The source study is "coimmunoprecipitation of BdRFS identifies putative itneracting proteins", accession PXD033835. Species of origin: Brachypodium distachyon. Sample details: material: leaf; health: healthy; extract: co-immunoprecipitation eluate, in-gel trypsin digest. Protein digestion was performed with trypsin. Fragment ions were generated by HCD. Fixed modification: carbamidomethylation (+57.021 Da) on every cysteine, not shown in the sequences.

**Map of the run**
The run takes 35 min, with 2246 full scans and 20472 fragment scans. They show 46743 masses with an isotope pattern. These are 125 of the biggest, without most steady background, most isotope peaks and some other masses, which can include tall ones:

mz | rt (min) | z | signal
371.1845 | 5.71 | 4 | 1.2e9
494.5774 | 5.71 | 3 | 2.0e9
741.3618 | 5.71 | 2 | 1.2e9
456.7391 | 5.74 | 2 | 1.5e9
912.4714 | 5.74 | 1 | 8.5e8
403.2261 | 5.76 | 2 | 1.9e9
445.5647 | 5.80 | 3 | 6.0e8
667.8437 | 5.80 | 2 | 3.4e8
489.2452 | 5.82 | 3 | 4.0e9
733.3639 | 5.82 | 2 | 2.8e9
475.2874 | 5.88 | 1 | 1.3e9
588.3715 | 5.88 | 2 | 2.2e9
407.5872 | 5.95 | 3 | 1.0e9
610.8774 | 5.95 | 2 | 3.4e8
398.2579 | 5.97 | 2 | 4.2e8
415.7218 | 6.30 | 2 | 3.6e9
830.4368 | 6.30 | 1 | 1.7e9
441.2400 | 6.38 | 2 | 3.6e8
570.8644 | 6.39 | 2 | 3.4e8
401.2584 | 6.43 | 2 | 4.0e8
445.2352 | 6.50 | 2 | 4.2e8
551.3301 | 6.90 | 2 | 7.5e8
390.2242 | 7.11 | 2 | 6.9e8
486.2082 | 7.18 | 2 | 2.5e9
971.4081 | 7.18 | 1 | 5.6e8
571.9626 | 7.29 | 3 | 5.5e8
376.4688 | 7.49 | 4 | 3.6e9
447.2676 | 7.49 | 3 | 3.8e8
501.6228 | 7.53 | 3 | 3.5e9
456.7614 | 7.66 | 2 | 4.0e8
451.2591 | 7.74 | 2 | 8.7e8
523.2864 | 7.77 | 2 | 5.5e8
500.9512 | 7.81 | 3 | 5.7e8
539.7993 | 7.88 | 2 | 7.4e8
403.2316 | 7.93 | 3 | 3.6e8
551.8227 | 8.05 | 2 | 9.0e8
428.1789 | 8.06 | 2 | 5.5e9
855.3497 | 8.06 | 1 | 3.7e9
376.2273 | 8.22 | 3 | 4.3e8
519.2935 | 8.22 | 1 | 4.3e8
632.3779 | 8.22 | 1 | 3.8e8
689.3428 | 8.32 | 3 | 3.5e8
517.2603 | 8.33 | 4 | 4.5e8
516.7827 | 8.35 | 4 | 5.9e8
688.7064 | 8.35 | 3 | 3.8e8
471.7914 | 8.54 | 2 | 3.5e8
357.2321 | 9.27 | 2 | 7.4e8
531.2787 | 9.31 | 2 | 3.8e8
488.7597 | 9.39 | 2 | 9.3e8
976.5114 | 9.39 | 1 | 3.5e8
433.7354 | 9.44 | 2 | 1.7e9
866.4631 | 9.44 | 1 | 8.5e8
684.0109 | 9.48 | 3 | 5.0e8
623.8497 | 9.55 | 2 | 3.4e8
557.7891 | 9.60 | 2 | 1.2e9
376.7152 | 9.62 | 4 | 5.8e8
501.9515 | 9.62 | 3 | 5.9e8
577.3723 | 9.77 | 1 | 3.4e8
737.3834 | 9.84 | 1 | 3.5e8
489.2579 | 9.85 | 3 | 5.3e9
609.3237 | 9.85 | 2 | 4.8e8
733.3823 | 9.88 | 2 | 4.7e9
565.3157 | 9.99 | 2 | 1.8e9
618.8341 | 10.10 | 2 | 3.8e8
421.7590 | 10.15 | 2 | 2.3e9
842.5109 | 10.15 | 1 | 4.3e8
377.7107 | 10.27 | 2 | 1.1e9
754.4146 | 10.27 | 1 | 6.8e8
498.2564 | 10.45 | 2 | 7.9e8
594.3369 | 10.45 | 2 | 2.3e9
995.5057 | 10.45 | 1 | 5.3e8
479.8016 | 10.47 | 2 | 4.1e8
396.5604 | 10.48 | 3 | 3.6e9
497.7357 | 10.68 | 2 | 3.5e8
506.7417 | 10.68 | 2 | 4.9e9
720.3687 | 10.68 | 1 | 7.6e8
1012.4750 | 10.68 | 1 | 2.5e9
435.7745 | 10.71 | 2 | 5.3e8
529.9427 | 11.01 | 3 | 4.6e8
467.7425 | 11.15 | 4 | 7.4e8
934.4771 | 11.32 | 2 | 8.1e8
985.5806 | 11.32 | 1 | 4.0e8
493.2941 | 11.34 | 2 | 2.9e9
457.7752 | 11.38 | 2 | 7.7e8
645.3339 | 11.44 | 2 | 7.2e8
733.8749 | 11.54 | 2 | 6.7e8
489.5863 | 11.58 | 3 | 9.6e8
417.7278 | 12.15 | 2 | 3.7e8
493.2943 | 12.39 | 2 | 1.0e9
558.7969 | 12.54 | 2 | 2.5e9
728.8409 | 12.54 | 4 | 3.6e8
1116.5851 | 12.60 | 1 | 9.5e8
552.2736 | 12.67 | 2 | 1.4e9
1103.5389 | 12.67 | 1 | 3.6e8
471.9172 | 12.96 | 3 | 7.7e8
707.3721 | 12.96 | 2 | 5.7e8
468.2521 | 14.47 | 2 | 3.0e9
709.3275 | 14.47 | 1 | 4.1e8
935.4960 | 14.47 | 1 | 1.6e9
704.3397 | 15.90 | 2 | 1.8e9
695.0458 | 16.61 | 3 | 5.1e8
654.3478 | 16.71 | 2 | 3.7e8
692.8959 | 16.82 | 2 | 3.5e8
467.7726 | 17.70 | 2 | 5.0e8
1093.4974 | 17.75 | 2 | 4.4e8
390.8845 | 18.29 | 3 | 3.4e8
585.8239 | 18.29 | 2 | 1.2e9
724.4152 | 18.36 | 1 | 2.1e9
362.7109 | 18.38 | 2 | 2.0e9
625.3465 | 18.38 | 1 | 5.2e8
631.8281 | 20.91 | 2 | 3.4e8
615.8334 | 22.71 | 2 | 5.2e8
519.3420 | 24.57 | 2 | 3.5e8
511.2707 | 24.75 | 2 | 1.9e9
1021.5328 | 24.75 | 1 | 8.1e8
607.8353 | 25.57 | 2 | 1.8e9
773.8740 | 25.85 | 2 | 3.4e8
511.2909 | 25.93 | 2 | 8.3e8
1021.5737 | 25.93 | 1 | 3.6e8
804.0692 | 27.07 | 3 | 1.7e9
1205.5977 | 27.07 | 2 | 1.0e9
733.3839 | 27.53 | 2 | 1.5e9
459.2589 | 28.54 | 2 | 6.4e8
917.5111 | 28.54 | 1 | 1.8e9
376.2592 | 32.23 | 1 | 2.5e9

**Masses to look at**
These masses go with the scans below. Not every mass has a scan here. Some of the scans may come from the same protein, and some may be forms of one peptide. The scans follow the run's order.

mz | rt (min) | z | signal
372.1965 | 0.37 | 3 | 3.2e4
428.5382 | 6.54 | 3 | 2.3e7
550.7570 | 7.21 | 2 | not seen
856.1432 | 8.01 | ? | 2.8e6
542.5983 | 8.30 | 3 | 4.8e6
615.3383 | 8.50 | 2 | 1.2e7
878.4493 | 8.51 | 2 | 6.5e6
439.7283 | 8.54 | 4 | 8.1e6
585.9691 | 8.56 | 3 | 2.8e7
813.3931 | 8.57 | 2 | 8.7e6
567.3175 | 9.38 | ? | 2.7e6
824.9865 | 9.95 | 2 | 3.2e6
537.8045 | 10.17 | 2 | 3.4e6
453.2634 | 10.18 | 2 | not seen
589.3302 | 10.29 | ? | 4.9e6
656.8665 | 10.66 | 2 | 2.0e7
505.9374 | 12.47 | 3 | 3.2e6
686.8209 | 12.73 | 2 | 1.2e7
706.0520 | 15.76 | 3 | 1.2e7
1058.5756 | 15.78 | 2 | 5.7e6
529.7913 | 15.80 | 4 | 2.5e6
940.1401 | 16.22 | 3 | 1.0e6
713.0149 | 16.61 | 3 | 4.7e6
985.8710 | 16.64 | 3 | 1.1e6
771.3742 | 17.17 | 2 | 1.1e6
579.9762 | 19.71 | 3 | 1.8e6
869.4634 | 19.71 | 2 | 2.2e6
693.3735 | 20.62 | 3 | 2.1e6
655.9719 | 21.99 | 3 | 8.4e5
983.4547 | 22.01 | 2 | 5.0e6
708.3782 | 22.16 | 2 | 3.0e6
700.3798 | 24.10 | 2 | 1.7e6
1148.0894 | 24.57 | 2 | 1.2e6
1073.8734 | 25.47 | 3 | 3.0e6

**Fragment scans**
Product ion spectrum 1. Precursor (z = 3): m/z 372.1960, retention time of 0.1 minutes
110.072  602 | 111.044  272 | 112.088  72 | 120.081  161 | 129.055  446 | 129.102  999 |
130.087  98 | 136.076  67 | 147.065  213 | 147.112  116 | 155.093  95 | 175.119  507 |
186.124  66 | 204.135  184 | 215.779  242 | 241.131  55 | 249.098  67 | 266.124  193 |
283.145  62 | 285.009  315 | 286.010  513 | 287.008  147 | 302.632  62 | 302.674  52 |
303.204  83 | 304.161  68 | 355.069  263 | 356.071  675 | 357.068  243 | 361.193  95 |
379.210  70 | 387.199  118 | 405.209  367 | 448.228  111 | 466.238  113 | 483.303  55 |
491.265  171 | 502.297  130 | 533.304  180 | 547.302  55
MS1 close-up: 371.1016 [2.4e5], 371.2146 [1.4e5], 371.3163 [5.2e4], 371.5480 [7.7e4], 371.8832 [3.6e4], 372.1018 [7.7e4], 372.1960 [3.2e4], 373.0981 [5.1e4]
Leading candidate: no peptide assigned

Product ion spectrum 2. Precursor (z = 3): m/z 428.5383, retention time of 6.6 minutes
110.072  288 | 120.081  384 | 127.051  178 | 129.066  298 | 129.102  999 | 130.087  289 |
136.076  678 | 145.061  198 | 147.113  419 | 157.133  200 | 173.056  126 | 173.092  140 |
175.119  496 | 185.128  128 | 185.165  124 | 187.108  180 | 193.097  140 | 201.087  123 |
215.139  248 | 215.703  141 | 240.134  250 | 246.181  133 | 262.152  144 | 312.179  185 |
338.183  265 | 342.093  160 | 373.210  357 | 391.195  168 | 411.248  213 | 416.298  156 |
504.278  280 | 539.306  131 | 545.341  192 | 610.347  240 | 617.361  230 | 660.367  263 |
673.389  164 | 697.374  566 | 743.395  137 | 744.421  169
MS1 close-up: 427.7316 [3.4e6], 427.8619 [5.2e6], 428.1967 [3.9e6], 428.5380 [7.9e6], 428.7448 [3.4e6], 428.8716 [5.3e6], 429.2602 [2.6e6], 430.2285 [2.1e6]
Leading candidate: unidentified

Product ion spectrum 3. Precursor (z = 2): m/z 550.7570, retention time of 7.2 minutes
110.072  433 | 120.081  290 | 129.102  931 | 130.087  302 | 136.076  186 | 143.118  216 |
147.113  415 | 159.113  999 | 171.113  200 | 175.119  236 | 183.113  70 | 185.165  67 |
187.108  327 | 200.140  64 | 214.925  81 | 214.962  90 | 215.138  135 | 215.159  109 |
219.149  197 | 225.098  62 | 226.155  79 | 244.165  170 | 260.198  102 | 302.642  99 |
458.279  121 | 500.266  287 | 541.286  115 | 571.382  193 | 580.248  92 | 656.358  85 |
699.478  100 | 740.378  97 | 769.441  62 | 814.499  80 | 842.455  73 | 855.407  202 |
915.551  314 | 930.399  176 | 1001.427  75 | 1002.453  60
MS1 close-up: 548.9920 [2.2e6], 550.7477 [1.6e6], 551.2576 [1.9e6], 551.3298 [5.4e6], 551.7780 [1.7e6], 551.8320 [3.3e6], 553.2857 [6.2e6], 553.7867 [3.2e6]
Leading candidate: VAGDEEPPMR
Certainty: likely, 80%
Runners-up: anything else - unlikely, 20%
Protein: Splicing factor 3A subunit 1 (LOC100845178, I1HE92), if the peptide is right
Peaks accounted for:
- a2, 143.118
- b2, 171.113
- y1, 175.119
- a3, 200.140
- y4, 500.266
- y8, 930.399
Probably mixed in: SVTDKPTLIK, 2+, precursor 551.33. Ions: y1 147.113, b2 187.108, y2 260.198, y5 571.382, y6 699.478, y7 814.499, y8 915.551

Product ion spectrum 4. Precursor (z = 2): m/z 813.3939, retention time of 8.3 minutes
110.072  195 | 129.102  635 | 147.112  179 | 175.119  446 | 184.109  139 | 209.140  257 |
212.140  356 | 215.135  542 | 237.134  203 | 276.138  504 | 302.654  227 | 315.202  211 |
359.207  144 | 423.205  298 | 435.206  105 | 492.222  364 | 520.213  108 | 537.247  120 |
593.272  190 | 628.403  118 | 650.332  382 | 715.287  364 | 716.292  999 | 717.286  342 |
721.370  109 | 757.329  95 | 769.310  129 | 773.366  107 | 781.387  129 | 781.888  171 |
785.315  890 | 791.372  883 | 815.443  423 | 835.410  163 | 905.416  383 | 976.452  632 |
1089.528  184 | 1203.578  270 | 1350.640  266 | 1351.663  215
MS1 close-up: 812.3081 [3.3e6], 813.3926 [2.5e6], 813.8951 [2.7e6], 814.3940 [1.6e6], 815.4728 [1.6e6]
Leading candidate: M(+15.99)KFNIANPTTGCQK
Certainty: confident, 99%
Runners-up: nothing close
Protein: 40S ribosomal protein S6 (LOC100822365, I1H4V9)
Peaks accounted for:
- y1-18, 129.102
- y1, 147.112
- b2-64, 212.140
- b2, 276.138
- b3-64, 359.207
- b3, 423.205
- y3, 435.206
- y4, 492.222
- b4, 537.247
- y5, 593.272
- b5, 650.332
- b6, 721.370
- y7-18, 773.366
- parent-64(2+), 781.387
- parent-64(2+) M+1, 781.888
- y7, 791.372
- b7, 835.410
- y8, 905.416
- y9, 976.452
- y10, 1089.528
- y11, 1203.578
- y12, 1350.640

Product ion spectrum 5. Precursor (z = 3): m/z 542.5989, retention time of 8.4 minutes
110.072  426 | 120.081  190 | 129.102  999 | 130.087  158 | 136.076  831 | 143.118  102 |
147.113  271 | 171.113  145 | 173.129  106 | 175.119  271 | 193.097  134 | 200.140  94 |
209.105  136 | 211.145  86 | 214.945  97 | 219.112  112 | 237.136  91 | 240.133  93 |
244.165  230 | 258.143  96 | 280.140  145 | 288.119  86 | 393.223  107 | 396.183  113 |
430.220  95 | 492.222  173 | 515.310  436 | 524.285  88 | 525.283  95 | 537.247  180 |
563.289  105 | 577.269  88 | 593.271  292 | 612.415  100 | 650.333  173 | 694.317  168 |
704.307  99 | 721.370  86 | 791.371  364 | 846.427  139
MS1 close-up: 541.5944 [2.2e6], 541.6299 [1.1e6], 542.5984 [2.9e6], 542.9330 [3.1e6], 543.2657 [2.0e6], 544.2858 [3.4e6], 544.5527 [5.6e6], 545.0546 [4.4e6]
Same neutral mass as scan 4, at another charge and at about the same time. Recurring here: scan 4's b4, b5, b6, y1, y4, y5 and y7.
Leading candidate: M(+15.99)KFNIANPTTGCQK
Certainty: confident, 99%
Runners-up: nothing close
Protein: 40S ribosomal protein S6 (LOC100822365, I1H4V9)
Peaks accounted for:
- F immonium, 120.081
- y1-18, 129.102
- y1-17, 130.087
- y1, 147.113
- y2-17, 258.143
- y4, 492.222
- b4, 537.247
- y5, 593.271
- b5, 650.333
- y6, 694.317
- b6, 721.370
- y7, 791.371

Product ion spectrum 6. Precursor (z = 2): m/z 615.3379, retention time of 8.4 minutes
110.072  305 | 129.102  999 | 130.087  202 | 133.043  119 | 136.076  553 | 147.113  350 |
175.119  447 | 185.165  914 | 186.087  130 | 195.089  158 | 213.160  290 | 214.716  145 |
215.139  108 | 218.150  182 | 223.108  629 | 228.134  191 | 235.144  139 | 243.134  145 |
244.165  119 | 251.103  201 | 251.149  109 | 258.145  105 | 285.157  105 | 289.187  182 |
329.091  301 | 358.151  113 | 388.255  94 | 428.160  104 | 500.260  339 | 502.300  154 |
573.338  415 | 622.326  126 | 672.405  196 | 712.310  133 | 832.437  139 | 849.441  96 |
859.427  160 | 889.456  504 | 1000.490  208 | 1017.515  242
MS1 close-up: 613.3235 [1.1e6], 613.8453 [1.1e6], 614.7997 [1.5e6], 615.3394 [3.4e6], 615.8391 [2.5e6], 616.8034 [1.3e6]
Leading candidate: IVQGCVANVAAK
Certainty: confident, 99%
Runners-up: nothing close
Protein: Cysteine synthase (LOC100839817, I1HC84)
Peaks accounted for:
- y1-18, 129.102
- y1-17, 130.087
- C(cam) immonium, 133.043
- y1, 147.113
- a2, 185.165
- internal-QG, 186.087
- b2, 213.160
- y2, 218.150
- internal-VQ, 228.134
- internal-VQG, 285.157
- y3, 289.187
- y4, 388.255
- y5, 502.300
- y6, 573.338
- y7, 672.405
- y8, 832.437
- y9, 889.456
- y10-17, 1000.490
- y10, 1017.515

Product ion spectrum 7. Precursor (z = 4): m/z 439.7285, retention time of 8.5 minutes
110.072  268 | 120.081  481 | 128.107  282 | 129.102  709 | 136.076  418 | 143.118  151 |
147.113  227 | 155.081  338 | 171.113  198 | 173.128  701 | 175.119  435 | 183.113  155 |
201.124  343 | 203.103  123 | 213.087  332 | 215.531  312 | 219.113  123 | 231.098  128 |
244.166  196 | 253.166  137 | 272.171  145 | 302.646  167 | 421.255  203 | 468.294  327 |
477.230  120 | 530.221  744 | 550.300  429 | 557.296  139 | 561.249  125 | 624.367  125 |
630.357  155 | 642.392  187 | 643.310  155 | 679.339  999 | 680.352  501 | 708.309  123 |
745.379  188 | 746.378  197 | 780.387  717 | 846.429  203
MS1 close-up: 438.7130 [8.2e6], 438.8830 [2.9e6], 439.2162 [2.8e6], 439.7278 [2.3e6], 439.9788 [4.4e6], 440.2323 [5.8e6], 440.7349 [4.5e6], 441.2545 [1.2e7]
Leading candidate: KGDNDLPGLTDTEKPR
Certainty: probable, 90%
Runners-up: nothing close
Protein: 40S ribosomal protein S6 (LOC100822365, I1H4V9)
Peaks accounted for:
- y1, 175.119
- y2, 272.171
- b5, 530.221
- y10(2+), 557.296
- y5, 630.357
- b6, 643.310
- y6, 745.379
- y7, 846.429

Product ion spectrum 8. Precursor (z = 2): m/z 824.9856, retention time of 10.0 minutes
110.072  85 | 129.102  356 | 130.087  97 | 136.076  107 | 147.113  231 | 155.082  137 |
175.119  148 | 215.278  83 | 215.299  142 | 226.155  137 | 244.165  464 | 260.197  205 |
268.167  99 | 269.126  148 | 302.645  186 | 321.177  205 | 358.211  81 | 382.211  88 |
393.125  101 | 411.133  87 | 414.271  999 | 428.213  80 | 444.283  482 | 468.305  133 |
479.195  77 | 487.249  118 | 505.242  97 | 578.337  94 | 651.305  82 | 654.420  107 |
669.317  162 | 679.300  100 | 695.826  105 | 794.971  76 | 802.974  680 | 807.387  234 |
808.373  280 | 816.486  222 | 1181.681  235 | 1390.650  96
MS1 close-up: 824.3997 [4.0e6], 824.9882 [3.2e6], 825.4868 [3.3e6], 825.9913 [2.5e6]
Leading candidate: no confident match

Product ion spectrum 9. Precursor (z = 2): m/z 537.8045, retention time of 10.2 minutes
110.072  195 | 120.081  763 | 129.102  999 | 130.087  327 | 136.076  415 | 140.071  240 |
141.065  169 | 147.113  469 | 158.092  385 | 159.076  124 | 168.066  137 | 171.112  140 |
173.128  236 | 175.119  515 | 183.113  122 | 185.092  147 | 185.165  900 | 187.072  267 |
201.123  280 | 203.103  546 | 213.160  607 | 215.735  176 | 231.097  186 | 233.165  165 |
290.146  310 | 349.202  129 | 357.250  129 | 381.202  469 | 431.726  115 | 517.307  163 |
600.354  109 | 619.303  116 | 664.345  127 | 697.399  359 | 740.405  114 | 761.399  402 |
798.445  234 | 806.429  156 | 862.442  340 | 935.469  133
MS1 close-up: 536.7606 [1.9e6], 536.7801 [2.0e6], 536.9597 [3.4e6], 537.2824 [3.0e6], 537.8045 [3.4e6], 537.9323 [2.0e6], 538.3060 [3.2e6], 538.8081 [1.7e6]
Leading candidate: LVTPM(+15.99)TLQR
Certainty: confident, 99%
Runners-up: nothing close
Protein: a variant or close relative of 40S ribosomal protein S6 (LOC100822365, I1H4V9)
Peaks accounted for:
- y1-17, 158.092
- y1, 175.119
- a2, 185.165
- b2, 213.160
- y6-64(2+), 349.202
- y6(2+), 381.202
- y7(2+), 431.726
- y4, 517.307
- y5, 664.345
- y6-64, 697.399
- y6, 761.399
- y7-64, 798.445
- y7, 862.442

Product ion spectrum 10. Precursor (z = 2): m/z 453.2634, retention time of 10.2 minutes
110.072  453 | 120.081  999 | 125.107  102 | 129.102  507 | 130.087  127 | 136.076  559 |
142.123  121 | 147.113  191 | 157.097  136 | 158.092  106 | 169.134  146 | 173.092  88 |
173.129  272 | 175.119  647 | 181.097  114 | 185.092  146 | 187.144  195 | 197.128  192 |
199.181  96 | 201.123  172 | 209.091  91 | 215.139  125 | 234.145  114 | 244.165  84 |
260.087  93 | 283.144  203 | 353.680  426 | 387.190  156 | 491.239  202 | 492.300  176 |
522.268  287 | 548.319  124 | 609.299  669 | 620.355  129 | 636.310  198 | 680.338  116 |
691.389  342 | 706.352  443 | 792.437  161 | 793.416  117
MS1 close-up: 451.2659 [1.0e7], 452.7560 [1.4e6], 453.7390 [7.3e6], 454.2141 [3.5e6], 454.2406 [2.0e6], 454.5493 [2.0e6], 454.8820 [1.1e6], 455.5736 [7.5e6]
Leading candidate: LTAQFVAR
Certainty: confident, 99%
Runners-up: nothing close
Protein: Splicing factor 3A subunit 1 (LOC100845178, I1HE92)
Peaks accounted for:
- F immonium, 120.081
- y1-17, 158.092
- y1, 175.119
- a2, 187.144
- b2-18, 197.128
- b2, 215.139
- y5, 620.355
- y6, 691.389
- y7, 792.437

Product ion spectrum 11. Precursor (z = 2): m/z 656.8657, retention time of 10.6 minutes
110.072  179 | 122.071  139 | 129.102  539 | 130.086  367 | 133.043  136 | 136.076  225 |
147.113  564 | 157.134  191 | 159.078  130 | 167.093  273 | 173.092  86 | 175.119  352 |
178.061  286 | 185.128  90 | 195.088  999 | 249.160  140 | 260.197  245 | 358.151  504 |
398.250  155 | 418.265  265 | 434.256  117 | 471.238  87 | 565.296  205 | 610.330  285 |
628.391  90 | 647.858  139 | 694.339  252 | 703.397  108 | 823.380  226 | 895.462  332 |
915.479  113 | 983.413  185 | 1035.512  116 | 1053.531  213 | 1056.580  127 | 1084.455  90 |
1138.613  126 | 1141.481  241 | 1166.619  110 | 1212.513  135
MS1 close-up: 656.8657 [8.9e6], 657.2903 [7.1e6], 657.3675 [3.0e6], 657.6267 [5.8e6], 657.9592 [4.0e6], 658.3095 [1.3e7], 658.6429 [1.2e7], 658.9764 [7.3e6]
Leading candidate: not identified

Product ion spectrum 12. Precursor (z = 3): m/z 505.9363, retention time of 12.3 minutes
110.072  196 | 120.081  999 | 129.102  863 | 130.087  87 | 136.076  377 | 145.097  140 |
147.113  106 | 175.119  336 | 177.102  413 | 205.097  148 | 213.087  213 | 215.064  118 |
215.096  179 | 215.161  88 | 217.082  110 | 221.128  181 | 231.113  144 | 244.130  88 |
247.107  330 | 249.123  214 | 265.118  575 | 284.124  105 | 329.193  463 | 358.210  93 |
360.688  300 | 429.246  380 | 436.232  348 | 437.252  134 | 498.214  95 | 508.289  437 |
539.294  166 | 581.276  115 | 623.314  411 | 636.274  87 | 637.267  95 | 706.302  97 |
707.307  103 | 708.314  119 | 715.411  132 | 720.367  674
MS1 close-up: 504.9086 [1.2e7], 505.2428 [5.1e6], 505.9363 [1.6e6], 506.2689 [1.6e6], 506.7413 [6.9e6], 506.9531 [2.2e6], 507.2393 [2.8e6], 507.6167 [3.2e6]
Leading candidate: RPAVDFDPDSLRK
Certainty: probable, 90%
Runners-up: nothing close
Protein: Uncharacterized protein (LOC100840963, I1IV18)
Peaks accounted for:
- F immonium, 120.081
- y1-18, 129.102
- y1-17, 130.087
- y1, 147.113
- y6(2+), 358.210
- b5, 539.294
- y11-17(2+), 623.314
- y6, 715.411

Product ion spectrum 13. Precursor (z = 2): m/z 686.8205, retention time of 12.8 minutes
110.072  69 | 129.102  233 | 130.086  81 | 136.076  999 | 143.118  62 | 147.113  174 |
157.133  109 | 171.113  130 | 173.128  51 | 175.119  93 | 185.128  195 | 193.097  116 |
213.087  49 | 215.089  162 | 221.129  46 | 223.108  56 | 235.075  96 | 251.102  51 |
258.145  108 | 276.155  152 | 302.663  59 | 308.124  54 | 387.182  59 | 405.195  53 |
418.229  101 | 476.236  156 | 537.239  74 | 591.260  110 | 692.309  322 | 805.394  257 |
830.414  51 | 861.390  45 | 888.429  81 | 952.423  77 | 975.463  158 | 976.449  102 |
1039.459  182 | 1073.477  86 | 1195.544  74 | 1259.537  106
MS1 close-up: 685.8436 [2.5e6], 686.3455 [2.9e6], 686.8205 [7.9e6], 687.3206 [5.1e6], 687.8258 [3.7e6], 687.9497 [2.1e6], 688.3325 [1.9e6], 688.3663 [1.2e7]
Leading candidate: IGYSM(+15.99)ITDAEEK
Certainty: confident, 99%
Runners-up: nothing close
Protein: Cysteine synthase (LOC100839817, I1HC84)
Peaks accounted for:
- y1-18, 129.102
- y1-17, 130.086
- Y immonium, 136.076
- a2, 143.118
- y1, 147.113
- b2, 171.113
- internal-YS-28, 223.108
- internal-SM(+15.99), 235.075
- internal-YS, 251.102
- y2-18, 258.145
- y2, 276.155
- internal-GYS, 308.124
- y3-18, 387.182
- y3, 405.195
- y4, 476.236
- y5, 591.260
- y6, 692.309
- y7, 805.394
- y8-64, 888.429
- y8, 952.423
- y9-64, 975.463
- y9, 1039.459
- y11-64, 1195.544
- y11, 1259.537

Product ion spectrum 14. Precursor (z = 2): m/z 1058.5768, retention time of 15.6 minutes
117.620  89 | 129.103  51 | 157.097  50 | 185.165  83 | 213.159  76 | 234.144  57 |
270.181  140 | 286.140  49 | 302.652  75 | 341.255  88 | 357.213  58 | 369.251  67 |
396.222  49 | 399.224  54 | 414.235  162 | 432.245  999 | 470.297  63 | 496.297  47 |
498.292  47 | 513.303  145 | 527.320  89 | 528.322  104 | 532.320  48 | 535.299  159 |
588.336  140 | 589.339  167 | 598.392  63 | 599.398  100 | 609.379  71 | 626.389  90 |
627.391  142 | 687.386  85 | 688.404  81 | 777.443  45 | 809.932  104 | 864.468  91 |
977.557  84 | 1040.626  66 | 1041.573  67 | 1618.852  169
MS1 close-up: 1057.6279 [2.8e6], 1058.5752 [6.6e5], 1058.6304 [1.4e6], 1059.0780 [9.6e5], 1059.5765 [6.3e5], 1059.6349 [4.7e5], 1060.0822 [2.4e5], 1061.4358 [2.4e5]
Leading candidate: VIGVEPTESNILSGGKPGPHK
Certainty: probable, 90%
Runners-up: nothing close
Protein: Cysteine synthase (LOC100839817, I1HC84)
Peaks accounted for:
- y1-18, 129.103
- a2, 185.165
- b2, 213.159
- b3, 270.181
- internal-GVE, 286.140
- a4, 341.255
- b4, 369.251
- internal-IGVE, 399.224
- a5, 470.297
- b5, 498.292
- y5, 535.299
- y8, 777.443
- y16(2+), 809.932
- y9, 864.468
- y10, 977.557
- y16, 1618.852

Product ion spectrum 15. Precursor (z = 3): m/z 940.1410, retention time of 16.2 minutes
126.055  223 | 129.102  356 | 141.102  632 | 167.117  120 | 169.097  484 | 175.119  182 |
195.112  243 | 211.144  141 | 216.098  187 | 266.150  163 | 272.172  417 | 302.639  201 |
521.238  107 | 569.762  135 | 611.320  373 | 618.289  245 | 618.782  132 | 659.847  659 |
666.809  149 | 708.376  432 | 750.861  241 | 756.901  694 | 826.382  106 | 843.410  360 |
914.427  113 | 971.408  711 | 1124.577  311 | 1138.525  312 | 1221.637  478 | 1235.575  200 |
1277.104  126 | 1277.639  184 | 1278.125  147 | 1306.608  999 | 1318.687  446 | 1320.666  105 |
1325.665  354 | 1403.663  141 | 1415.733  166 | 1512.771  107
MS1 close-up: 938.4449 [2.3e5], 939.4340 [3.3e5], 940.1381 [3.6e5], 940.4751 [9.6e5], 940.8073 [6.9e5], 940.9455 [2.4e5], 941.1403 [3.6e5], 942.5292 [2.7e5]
Leading candidate: APPPPPRDEYGEPPPPPLAPGQGGQSGR
Certainty: probable, 90%
Runners-up: nothing close
Protein: Single-stranded DNA-binding protein WHY1, chloroplastic (LOC100824321, I1H1M7)
Peaks accounted for:
- a2, 141.102
- internal-PP-28, 167.117
- b2, 169.097
- y1, 175.119
- internal-PP, 195.112
- internal-PL, 211.144
- internal-QS, 216.098
- b3, 266.150
- y13(2+), 611.320
- y14(2+), 659.847
- y15(2+), 708.376
- b14(2+), 750.861
- y16(2+), 756.901
- y9-17, 826.382
- y9, 843.410
- y12, 1124.577
- y13, 1221.637
- b12, 1306.608
- y14, 1318.687
- y26(2+), 1325.665
- b13, 1403.663
- y15, 1415.733

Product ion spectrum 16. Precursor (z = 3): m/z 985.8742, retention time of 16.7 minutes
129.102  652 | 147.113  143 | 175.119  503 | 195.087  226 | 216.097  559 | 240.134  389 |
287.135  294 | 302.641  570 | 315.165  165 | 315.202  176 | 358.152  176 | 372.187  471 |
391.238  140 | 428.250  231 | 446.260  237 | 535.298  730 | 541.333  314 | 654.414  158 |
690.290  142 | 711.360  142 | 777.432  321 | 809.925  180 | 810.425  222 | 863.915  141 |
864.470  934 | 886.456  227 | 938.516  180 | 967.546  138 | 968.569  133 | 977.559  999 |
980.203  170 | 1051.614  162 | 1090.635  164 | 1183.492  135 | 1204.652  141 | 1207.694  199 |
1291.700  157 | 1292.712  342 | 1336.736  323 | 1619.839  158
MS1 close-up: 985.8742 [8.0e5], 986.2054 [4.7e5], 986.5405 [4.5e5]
Leading candidate: EKNPEIKVIGVEPTESNILSGGKPGPHK selected as M+1
Certainty: probable, 85%
Runners-up: anything else - unlikely, 15%
Protein: Cysteine synthase (LOC100839817, I1HC84)
Peaks accounted for:
- y1-18, 129.102
- y1, 147.113
- b2-18, 240.134
- internal-SNI, 315.165
- b3, 372.187
- internal-SNIL, 428.250
- y5, 535.298
- b6, 711.360
- y8, 777.432
- y16(2+), 809.925
- y16(2+) M+1, 810.425
- y9, 864.470
- b8, 938.516
- y10, 977.559
- b9, 1051.614
- y11, 1090.635
- b11, 1207.694
- y13, 1291.700
- y13 M+1, 1292.712
- b12, 1336.736

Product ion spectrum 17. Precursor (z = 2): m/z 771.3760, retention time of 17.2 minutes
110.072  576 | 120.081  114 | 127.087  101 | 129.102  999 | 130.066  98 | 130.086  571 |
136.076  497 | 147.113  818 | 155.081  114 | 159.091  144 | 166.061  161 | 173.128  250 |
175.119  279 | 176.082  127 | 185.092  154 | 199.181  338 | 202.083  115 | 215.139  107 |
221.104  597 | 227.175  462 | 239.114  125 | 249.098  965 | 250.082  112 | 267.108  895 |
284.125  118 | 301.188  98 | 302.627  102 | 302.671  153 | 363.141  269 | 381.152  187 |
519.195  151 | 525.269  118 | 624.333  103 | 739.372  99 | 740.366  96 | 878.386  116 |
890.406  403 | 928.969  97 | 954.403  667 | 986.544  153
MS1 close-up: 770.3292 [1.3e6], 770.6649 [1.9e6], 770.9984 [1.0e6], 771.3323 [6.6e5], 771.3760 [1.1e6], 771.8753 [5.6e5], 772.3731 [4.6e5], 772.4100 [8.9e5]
Leading candidate: LILTM(+15.99)PTSM(+15.99)SMER
Certainty: possible, 50%
Runners-up: LILTM(+15.99)PTSMSM(+15.99)ER - possible, 40%
The fragments leave the site open.
Protein: Cysteine synthase (LOC100839817, I1HC84)
Peaks accounted for (best match):
- y1, 175.119
- a2, 199.181
- b2, 227.175
- parent-64(2+), 739.372
- y8-64, 890.406
- y8, 954.403

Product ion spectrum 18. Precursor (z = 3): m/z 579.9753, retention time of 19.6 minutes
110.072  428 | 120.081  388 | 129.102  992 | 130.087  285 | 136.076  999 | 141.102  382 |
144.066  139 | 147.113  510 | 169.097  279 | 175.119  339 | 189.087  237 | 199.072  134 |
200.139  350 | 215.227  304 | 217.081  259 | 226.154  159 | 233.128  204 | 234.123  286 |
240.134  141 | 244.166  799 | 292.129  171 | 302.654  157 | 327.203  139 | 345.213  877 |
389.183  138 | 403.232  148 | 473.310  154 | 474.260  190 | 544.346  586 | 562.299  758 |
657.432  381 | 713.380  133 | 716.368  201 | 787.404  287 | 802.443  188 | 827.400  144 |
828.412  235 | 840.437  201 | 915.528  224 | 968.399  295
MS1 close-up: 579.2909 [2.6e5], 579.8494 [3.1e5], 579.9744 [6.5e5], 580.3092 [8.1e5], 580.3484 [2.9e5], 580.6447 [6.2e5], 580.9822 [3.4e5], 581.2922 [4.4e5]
Leading candidate: APYQEYTDLLAKPTK
Certainty: confident, 99%
Runners-up: nothing close
Protein: S5 DRBM domain-containing protein (LOC100822310, I1GLW2)
Peaks accounted for:
- y1-18, 129.102
- y1-17, 130.087
- Y immonium, 136.076
- a2, 141.102
- y1, 147.113
- b2, 169.097
- y3-18, 327.203
- y3, 345.213
- internal-PYQ, 389.183
- y4, 473.310
- y5, 544.346
- y6, 657.432
- b14-18(2+), 787.404
- b8, 968.399

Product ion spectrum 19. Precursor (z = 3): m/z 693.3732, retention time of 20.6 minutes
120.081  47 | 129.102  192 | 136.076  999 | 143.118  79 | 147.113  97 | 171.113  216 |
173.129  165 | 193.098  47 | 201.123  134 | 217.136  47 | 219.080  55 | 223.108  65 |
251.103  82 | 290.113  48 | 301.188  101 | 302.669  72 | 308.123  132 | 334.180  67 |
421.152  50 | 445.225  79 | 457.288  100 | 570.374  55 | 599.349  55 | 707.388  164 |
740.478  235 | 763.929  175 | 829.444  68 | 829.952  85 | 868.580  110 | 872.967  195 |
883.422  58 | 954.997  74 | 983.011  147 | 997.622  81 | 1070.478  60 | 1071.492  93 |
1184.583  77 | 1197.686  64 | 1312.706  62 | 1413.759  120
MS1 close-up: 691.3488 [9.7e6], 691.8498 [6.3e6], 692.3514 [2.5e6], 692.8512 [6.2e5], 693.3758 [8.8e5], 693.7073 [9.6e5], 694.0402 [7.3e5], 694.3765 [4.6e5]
Leading candidate: IGYSMITDAEEKGLIRPGK
Certainty: confident, 99%
Runners-up: nothing close
Protein: Cysteine synthase (LOC100839817, I1HC84)
Peaks accounted for:
- y1-18, 129.102
- Y immonium, 136.076
- a2, 143.118
- y1, 147.113
- b2, 171.113
- internal-SM, 219.080
- internal-YS-28, 223.108
- internal-YS, 251.103
- internal-GYS-18, 290.113
- y3, 301.188
- internal-GYS, 308.123
- b3, 334.180
- y4, 457.288
- y5, 570.374
- y11(2+), 599.349
- y13(2+), 707.388
- y7, 740.478
- y14(2+), 763.929
- y15(2+), 829.444
- y15(2+) M+1, 829.952
- y8, 868.580
- y16(2+), 872.967
- y18(2+), 983.011
- y9, 997.622
- y11, 1197.686
- y12, 1312.706
- y13, 1413.759

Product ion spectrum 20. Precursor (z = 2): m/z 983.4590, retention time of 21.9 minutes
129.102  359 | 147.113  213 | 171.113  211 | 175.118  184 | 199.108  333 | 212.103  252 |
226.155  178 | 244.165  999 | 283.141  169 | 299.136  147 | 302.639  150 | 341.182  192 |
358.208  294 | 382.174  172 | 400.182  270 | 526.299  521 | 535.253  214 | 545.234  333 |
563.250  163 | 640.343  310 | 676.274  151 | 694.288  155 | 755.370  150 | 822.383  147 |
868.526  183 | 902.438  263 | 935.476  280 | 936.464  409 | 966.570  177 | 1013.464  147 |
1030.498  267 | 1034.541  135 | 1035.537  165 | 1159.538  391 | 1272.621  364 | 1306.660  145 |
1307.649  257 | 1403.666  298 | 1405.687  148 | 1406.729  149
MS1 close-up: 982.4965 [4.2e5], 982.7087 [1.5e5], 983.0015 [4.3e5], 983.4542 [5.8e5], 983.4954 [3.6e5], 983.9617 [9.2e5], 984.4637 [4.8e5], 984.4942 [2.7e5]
Leading candidate: TPNSYMLEQFDNPANPK
Certainty: confident, 99%
Runners-up: nothing close
Protein: Cysteine synthase (LOC100839817, I1HC84)
Peaks accounted for:
- y1-18, 129.102
- y1, 147.113
- a2, 171.113
- b2, 199.108
- internal-PN, 212.103
- y2-18, 226.155
- y2, 244.165
- internal-NPA, 283.141
- internal-PNS, 299.136
- y3-17, 341.182
- y3, 358.208
- b4-18, 382.174
- b4, 400.182
- y5, 526.299
- a5, 535.253
- b5-18, 545.234
- b5, 563.250
- y6, 640.343
- b6-18, 676.274
- b6, 694.288
- y7, 755.370
- y8, 902.438
- y9-17, 1013.464
- y9, 1030.498
- y10, 1159.538
- y11, 1272.621
- y12, 1403.666

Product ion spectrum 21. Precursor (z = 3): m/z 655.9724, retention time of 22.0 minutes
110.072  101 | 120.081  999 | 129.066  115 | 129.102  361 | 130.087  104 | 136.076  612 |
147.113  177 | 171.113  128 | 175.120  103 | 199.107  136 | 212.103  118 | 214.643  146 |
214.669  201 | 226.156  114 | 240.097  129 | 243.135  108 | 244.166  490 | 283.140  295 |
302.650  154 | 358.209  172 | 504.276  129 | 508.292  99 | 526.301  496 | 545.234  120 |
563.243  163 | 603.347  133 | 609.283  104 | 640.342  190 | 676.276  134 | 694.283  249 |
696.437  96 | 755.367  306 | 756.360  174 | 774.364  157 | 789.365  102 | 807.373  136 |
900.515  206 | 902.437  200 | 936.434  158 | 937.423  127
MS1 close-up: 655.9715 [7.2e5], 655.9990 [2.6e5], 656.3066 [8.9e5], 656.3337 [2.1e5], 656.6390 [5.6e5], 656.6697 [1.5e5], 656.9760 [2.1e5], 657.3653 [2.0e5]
The same neutral mass as scan 20, at another charge and at about the same time. Shared peaks include scan 20's b6, y1, y2, y3, y5, y6, y7 and y8.
Leading candidate: TPNSYMLEQFDNPANPK
Certainty: confident, 99%
Runners-up: nothing close
Protein: Cysteine synthase (LOC100839817, I1HC84)
Peaks accounted for:
- F immonium, 120.081
- y1-18, 129.102
- y1-17, 130.087
- Y immonium, 136.076
- y1, 147.113
- a2, 171.113
- b2, 199.107
- internal-PN, 212.103
- y2-18, 226.156
- internal-LE, 243.135
- y2, 244.166
- internal-NPA, 283.140
- y3, 358.209
- y5, 526.301
- b5-18, 545.234
- b5, 563.243
- y6, 640.342
- b6-18, 676.276
- b6, 694.283
- y7, 755.367
- b7-18, 789.365
- b7, 807.373
- y8, 902.437

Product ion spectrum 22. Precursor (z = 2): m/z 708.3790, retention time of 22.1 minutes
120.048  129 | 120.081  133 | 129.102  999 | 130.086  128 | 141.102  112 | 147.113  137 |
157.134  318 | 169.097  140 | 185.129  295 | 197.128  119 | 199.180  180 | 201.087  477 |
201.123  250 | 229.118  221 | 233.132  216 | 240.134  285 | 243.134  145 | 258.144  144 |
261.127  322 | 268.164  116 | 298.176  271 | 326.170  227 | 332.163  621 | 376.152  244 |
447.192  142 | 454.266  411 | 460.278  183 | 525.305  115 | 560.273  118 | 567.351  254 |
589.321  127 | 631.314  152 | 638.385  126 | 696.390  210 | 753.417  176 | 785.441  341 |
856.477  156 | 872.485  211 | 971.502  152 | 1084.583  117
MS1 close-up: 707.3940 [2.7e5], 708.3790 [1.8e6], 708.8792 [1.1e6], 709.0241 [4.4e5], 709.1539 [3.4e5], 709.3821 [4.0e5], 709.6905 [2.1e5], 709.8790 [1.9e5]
Leading candidate: ALM(+15.99)LDAPVEKIEA
Certainty: confident, 99%
Runners-up: nothing close
Protein: S5 DRBM domain-containing protein (LOC100822310, I1GLW2)
Peaks accounted for:
- a2, 157.134
- b2, 185.129
- y2-18, 201.087
- b3-64, 268.164
- internal-PVE, 326.170
- b3, 332.163
- internal-M(+15.99)LD, 376.152
- internal-M(+15.99)LDA, 447.192
- internal-PVEK, 454.266
- y4, 460.278
- b5, 560.273
- internal-PVEKI, 567.351
- y5, 589.321
- b6, 631.314
- internal-PVEKIE, 696.390
- y7, 785.441
- y8, 856.477
- y9, 971.502
- b10, 1084.583

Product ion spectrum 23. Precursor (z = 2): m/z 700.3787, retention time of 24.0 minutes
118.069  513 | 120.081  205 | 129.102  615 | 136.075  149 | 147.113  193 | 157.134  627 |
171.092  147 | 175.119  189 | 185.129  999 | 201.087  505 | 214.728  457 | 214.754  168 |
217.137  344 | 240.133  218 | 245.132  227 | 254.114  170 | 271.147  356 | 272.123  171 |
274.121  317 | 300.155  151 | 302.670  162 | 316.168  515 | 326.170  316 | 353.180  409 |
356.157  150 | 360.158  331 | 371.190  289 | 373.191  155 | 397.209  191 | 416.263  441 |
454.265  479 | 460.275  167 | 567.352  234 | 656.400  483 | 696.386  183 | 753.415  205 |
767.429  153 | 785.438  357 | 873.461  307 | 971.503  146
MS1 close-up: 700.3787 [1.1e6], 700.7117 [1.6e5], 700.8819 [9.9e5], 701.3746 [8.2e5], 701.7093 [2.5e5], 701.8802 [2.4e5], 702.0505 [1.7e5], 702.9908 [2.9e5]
Compared with scan 22, this peptide measures about 16.00 Da lighter. The peaks in common include scan 22's b2, y4, y7 and y9. Moved by the same mass: scan 22's b3 to 316.168.
Leading candidate: ALMLDAPVEKIEA
Certainty: probable, 90%
Runners-up: nothing close
Protein: S5 DRBM domain-containing protein (LOC100822310, I1GLW2)
Peaks accounted for:
- a2, 157.134
- b2, 185.129
- y2-18, 201.087
- internal-LDA, 300.155
- b3, 316.168
- internal-PVE, 326.170
- internal-MLD, 360.158
- internal-LDAP, 397.209
- internal-PVEK, 454.265
- y4, 460.275
- internal-PVEKI, 567.352
- y7-18, 767.429
- y7, 785.438
- y9, 971.503

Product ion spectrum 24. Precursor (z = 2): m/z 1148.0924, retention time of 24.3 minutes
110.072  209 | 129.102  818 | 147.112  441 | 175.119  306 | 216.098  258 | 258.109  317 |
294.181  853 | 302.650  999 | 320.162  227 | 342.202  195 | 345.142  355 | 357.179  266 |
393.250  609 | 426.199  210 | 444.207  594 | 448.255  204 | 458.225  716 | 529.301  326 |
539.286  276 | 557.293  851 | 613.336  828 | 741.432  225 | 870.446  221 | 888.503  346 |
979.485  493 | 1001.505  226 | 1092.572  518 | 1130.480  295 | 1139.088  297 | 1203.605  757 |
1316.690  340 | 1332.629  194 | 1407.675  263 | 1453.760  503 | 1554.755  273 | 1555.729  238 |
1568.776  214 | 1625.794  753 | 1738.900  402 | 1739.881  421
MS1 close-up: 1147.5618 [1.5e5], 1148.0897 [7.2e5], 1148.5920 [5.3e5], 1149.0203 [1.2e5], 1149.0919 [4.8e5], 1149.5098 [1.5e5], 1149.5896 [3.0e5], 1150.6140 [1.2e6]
Leading candidate: ISQEVLGDHLGEEFKGYVFK
Certainty: confident, 99%
Runners-up: nothing close
Protein: 40S ribosomal protein S6 (LOC100822365, I1H4V9)
Peaks accounted for:
- H immonium, 110.072
- y1-18, 129.102
- y1, 147.112
- internal-SQ, 216.098
- internal-QE, 258.109
- y2, 294.181
- internal-GYV, 320.162
- internal-EVL, 342.202
- internal-SQE, 345.142
- internal-QEV, 357.179
- y3, 393.250
- internal-SQEV, 444.207
- internal-KGYV, 448.255
- b4, 458.225
- a5, 529.301
- b5-18, 539.286
- b5, 557.293
- y5, 613.336
- y6, 741.432
- b16(2+), 870.446
- y7, 888.503
- b9, 979.485
- b18(2+), 1001.505
- b10, 1092.572
- parent-18(2+), 1139.088
- y10, 1203.605
- y11, 1316.690
- b13, 1407.675
- y12, 1453.760
- b14, 1554.755
- y13, 1568.776
- y14, 1625.794
- y15, 1738.900
- b16, 1739.881

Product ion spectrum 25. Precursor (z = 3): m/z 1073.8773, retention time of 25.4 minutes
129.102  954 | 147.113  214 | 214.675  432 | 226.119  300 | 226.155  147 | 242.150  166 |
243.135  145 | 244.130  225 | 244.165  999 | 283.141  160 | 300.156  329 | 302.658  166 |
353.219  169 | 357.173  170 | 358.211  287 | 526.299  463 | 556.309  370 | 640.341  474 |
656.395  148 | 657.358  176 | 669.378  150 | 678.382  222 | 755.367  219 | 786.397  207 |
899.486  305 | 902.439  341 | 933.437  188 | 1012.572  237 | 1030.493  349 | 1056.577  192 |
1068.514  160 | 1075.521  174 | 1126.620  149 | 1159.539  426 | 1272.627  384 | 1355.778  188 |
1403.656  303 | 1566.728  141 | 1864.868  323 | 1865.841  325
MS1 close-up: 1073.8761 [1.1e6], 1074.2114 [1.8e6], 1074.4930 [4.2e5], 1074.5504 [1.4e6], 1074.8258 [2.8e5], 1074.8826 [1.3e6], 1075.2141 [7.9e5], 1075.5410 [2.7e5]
Relative to scan 20, this peptide measures about 1253.71 Da heavier. Recurring here: that scan's y5, y6, y7, y8, y9, y10, y11 and y12.
Leading candidate: GALDKATEILNKTPNSYMLEQFDNPANPK
Certainty: confident, 99%
Runners-up: nothing close
Protein: Cysteine synthase (LOC100839817, I1HC84)
Peaks accounted for:
- y1-18, 129.102
- y1, 147.113
- y2-18, 226.155
- b3, 242.150
- b5(2+), 243.135
- internal-DK, 244.130
- y2, 244.165
- internal-NPA, 283.141
- internal-ALD, 300.156
- b4, 357.173
- y3, 358.211
- y5, 526.299
- b6, 556.309
- y6, 640.341
- b7, 657.358
- b13-18(2+), 669.378
- b13(2+), 678.382
- y7, 755.367
- b8, 786.397
- b9, 899.486
- y8, 902.439
- b10, 1012.572
- y9, 1030.493
- b11, 1126.620
- y10, 1159.539
- y11, 1272.627
- b13, 1355.778
- y12, 1403.656
- y13, 1566.728
- y16, 1864.868

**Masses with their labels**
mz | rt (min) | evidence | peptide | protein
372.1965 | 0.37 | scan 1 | unassigned | -
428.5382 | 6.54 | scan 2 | unassigned | -
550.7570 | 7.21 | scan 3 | VAGDEEPPMR (uncertain) | Splicing factor 3A subunit 1 (I1HE92), if the peptide is right
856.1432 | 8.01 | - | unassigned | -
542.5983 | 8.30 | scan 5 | M(+15.99)KFNIANPTTGCQK | 40S ribosomal protein S6 (I1H4V9)
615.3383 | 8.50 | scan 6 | IVQGCVANVAAK | Cysteine synthase (I1HC84)
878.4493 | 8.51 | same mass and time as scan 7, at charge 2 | KGDNDLPGLTDTEKPR | 40S ribosomal protein S6 (I1H4V9)
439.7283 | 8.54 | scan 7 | KGDNDLPGLTDTEKPR | 40S ribosomal protein S6 (I1H4V9)
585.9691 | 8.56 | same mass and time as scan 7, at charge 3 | KGDNDLPGLTDTEKPR | 40S ribosomal protein S6 (I1H4V9)
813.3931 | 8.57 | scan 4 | M(+15.99)KFNIANPTTGCQK | 40S ribosomal protein S6 (I1H4V9)
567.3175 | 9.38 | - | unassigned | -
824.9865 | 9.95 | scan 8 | unassigned | -
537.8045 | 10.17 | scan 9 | LVTPM(+15.99)TLQR | a variant or close relative of 40S ribosomal protein S6 (I1H4V9)
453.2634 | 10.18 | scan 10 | LTAQFVAR | Splicing factor 3A subunit 1 (I1HE92)
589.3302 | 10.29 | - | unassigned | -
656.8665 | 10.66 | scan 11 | unassigned | -
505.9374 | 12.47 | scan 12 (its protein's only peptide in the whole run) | RPAVDFDPDSLRK | Uncharacterized protein (I1IV18) (rests on one peptide)
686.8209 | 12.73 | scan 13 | IGYSM(+15.99)ITDAEEK | Cysteine synthase (I1HC84)
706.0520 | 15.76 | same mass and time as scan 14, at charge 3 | VIGVEPTESNILSGGKPGPHK | Cysteine synthase (I1HC84)
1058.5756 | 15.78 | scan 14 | VIGVEPTESNILSGGKPGPHK | Cysteine synthase (I1HC84)
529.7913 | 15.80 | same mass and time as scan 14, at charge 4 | VIGVEPTESNILSGGKPGPHK | Cysteine synthase (I1HC84)
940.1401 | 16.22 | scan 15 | APPPPPRDEYGEPPPPPLAPGQGGQSGR | Single-stranded DNA-binding protein WHY1, chloroplastic (I1H1M7)
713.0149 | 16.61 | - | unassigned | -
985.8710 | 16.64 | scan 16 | EKNPEIKVIGVEPTESNILSGGKPGPHK selected as M+1 | Cysteine synthase (I1HC84)
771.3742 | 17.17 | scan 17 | LILTM(+15.99)PTSM(+15.99)SMER (site uncertain) | Cysteine synthase (I1HC84)
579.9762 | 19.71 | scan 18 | APYQEYTDLLAKPTK | S5 DRBM domain-containing protein (I1GLW2)
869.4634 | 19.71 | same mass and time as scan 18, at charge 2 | APYQEYTDLLAKPTK | S5 DRBM domain-containing protein (I1GLW2)
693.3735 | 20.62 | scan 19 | IGYSMITDAEEKGLIRPGK | Cysteine synthase (I1HC84)
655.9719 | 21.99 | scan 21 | TPNSYMLEQFDNPANPK | Cysteine synthase (I1HC84)
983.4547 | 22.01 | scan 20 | TPNSYMLEQFDNPANPK | Cysteine synthase (I1HC84)
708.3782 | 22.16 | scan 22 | ALM(+15.99)LDAPVEKIEA | S5 DRBM domain-containing protein (I1GLW2)
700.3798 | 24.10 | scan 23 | ALMLDAPVEKIEA | S5 DRBM domain-containing protein (I1GLW2)
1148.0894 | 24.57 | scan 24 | ISQEVLGDHLGEEFKGYVFK | 40S ribosomal protein S6 (I1H4V9)
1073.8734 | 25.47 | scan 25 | GALDKATEILNKTPNSYMLEQFDNPANPK | Cysteine synthase (I1HC84)

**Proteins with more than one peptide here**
- Scans 4, 5, 7, 9 and 24: 4 peptides of 40S ribosomal protein S6 (LOC100822365, I1H4V9) or of its close relatives.
- Scans 6, 13, 14, 16, 17, 19, 20, 21 and 25: 8 peptides of Cysteine synthase (LOC100839817, I1HC84). These scans cover residues 93-104, 118-136, 162-174, 196-224 and 264-291 of its 391 residues.
- Scans 18, 22 and 23: 2 peptides of S5 DRBM domain-containing protein (LOC100822310, I1GLW2). These scans cover residues 251-278 of its 278 residues.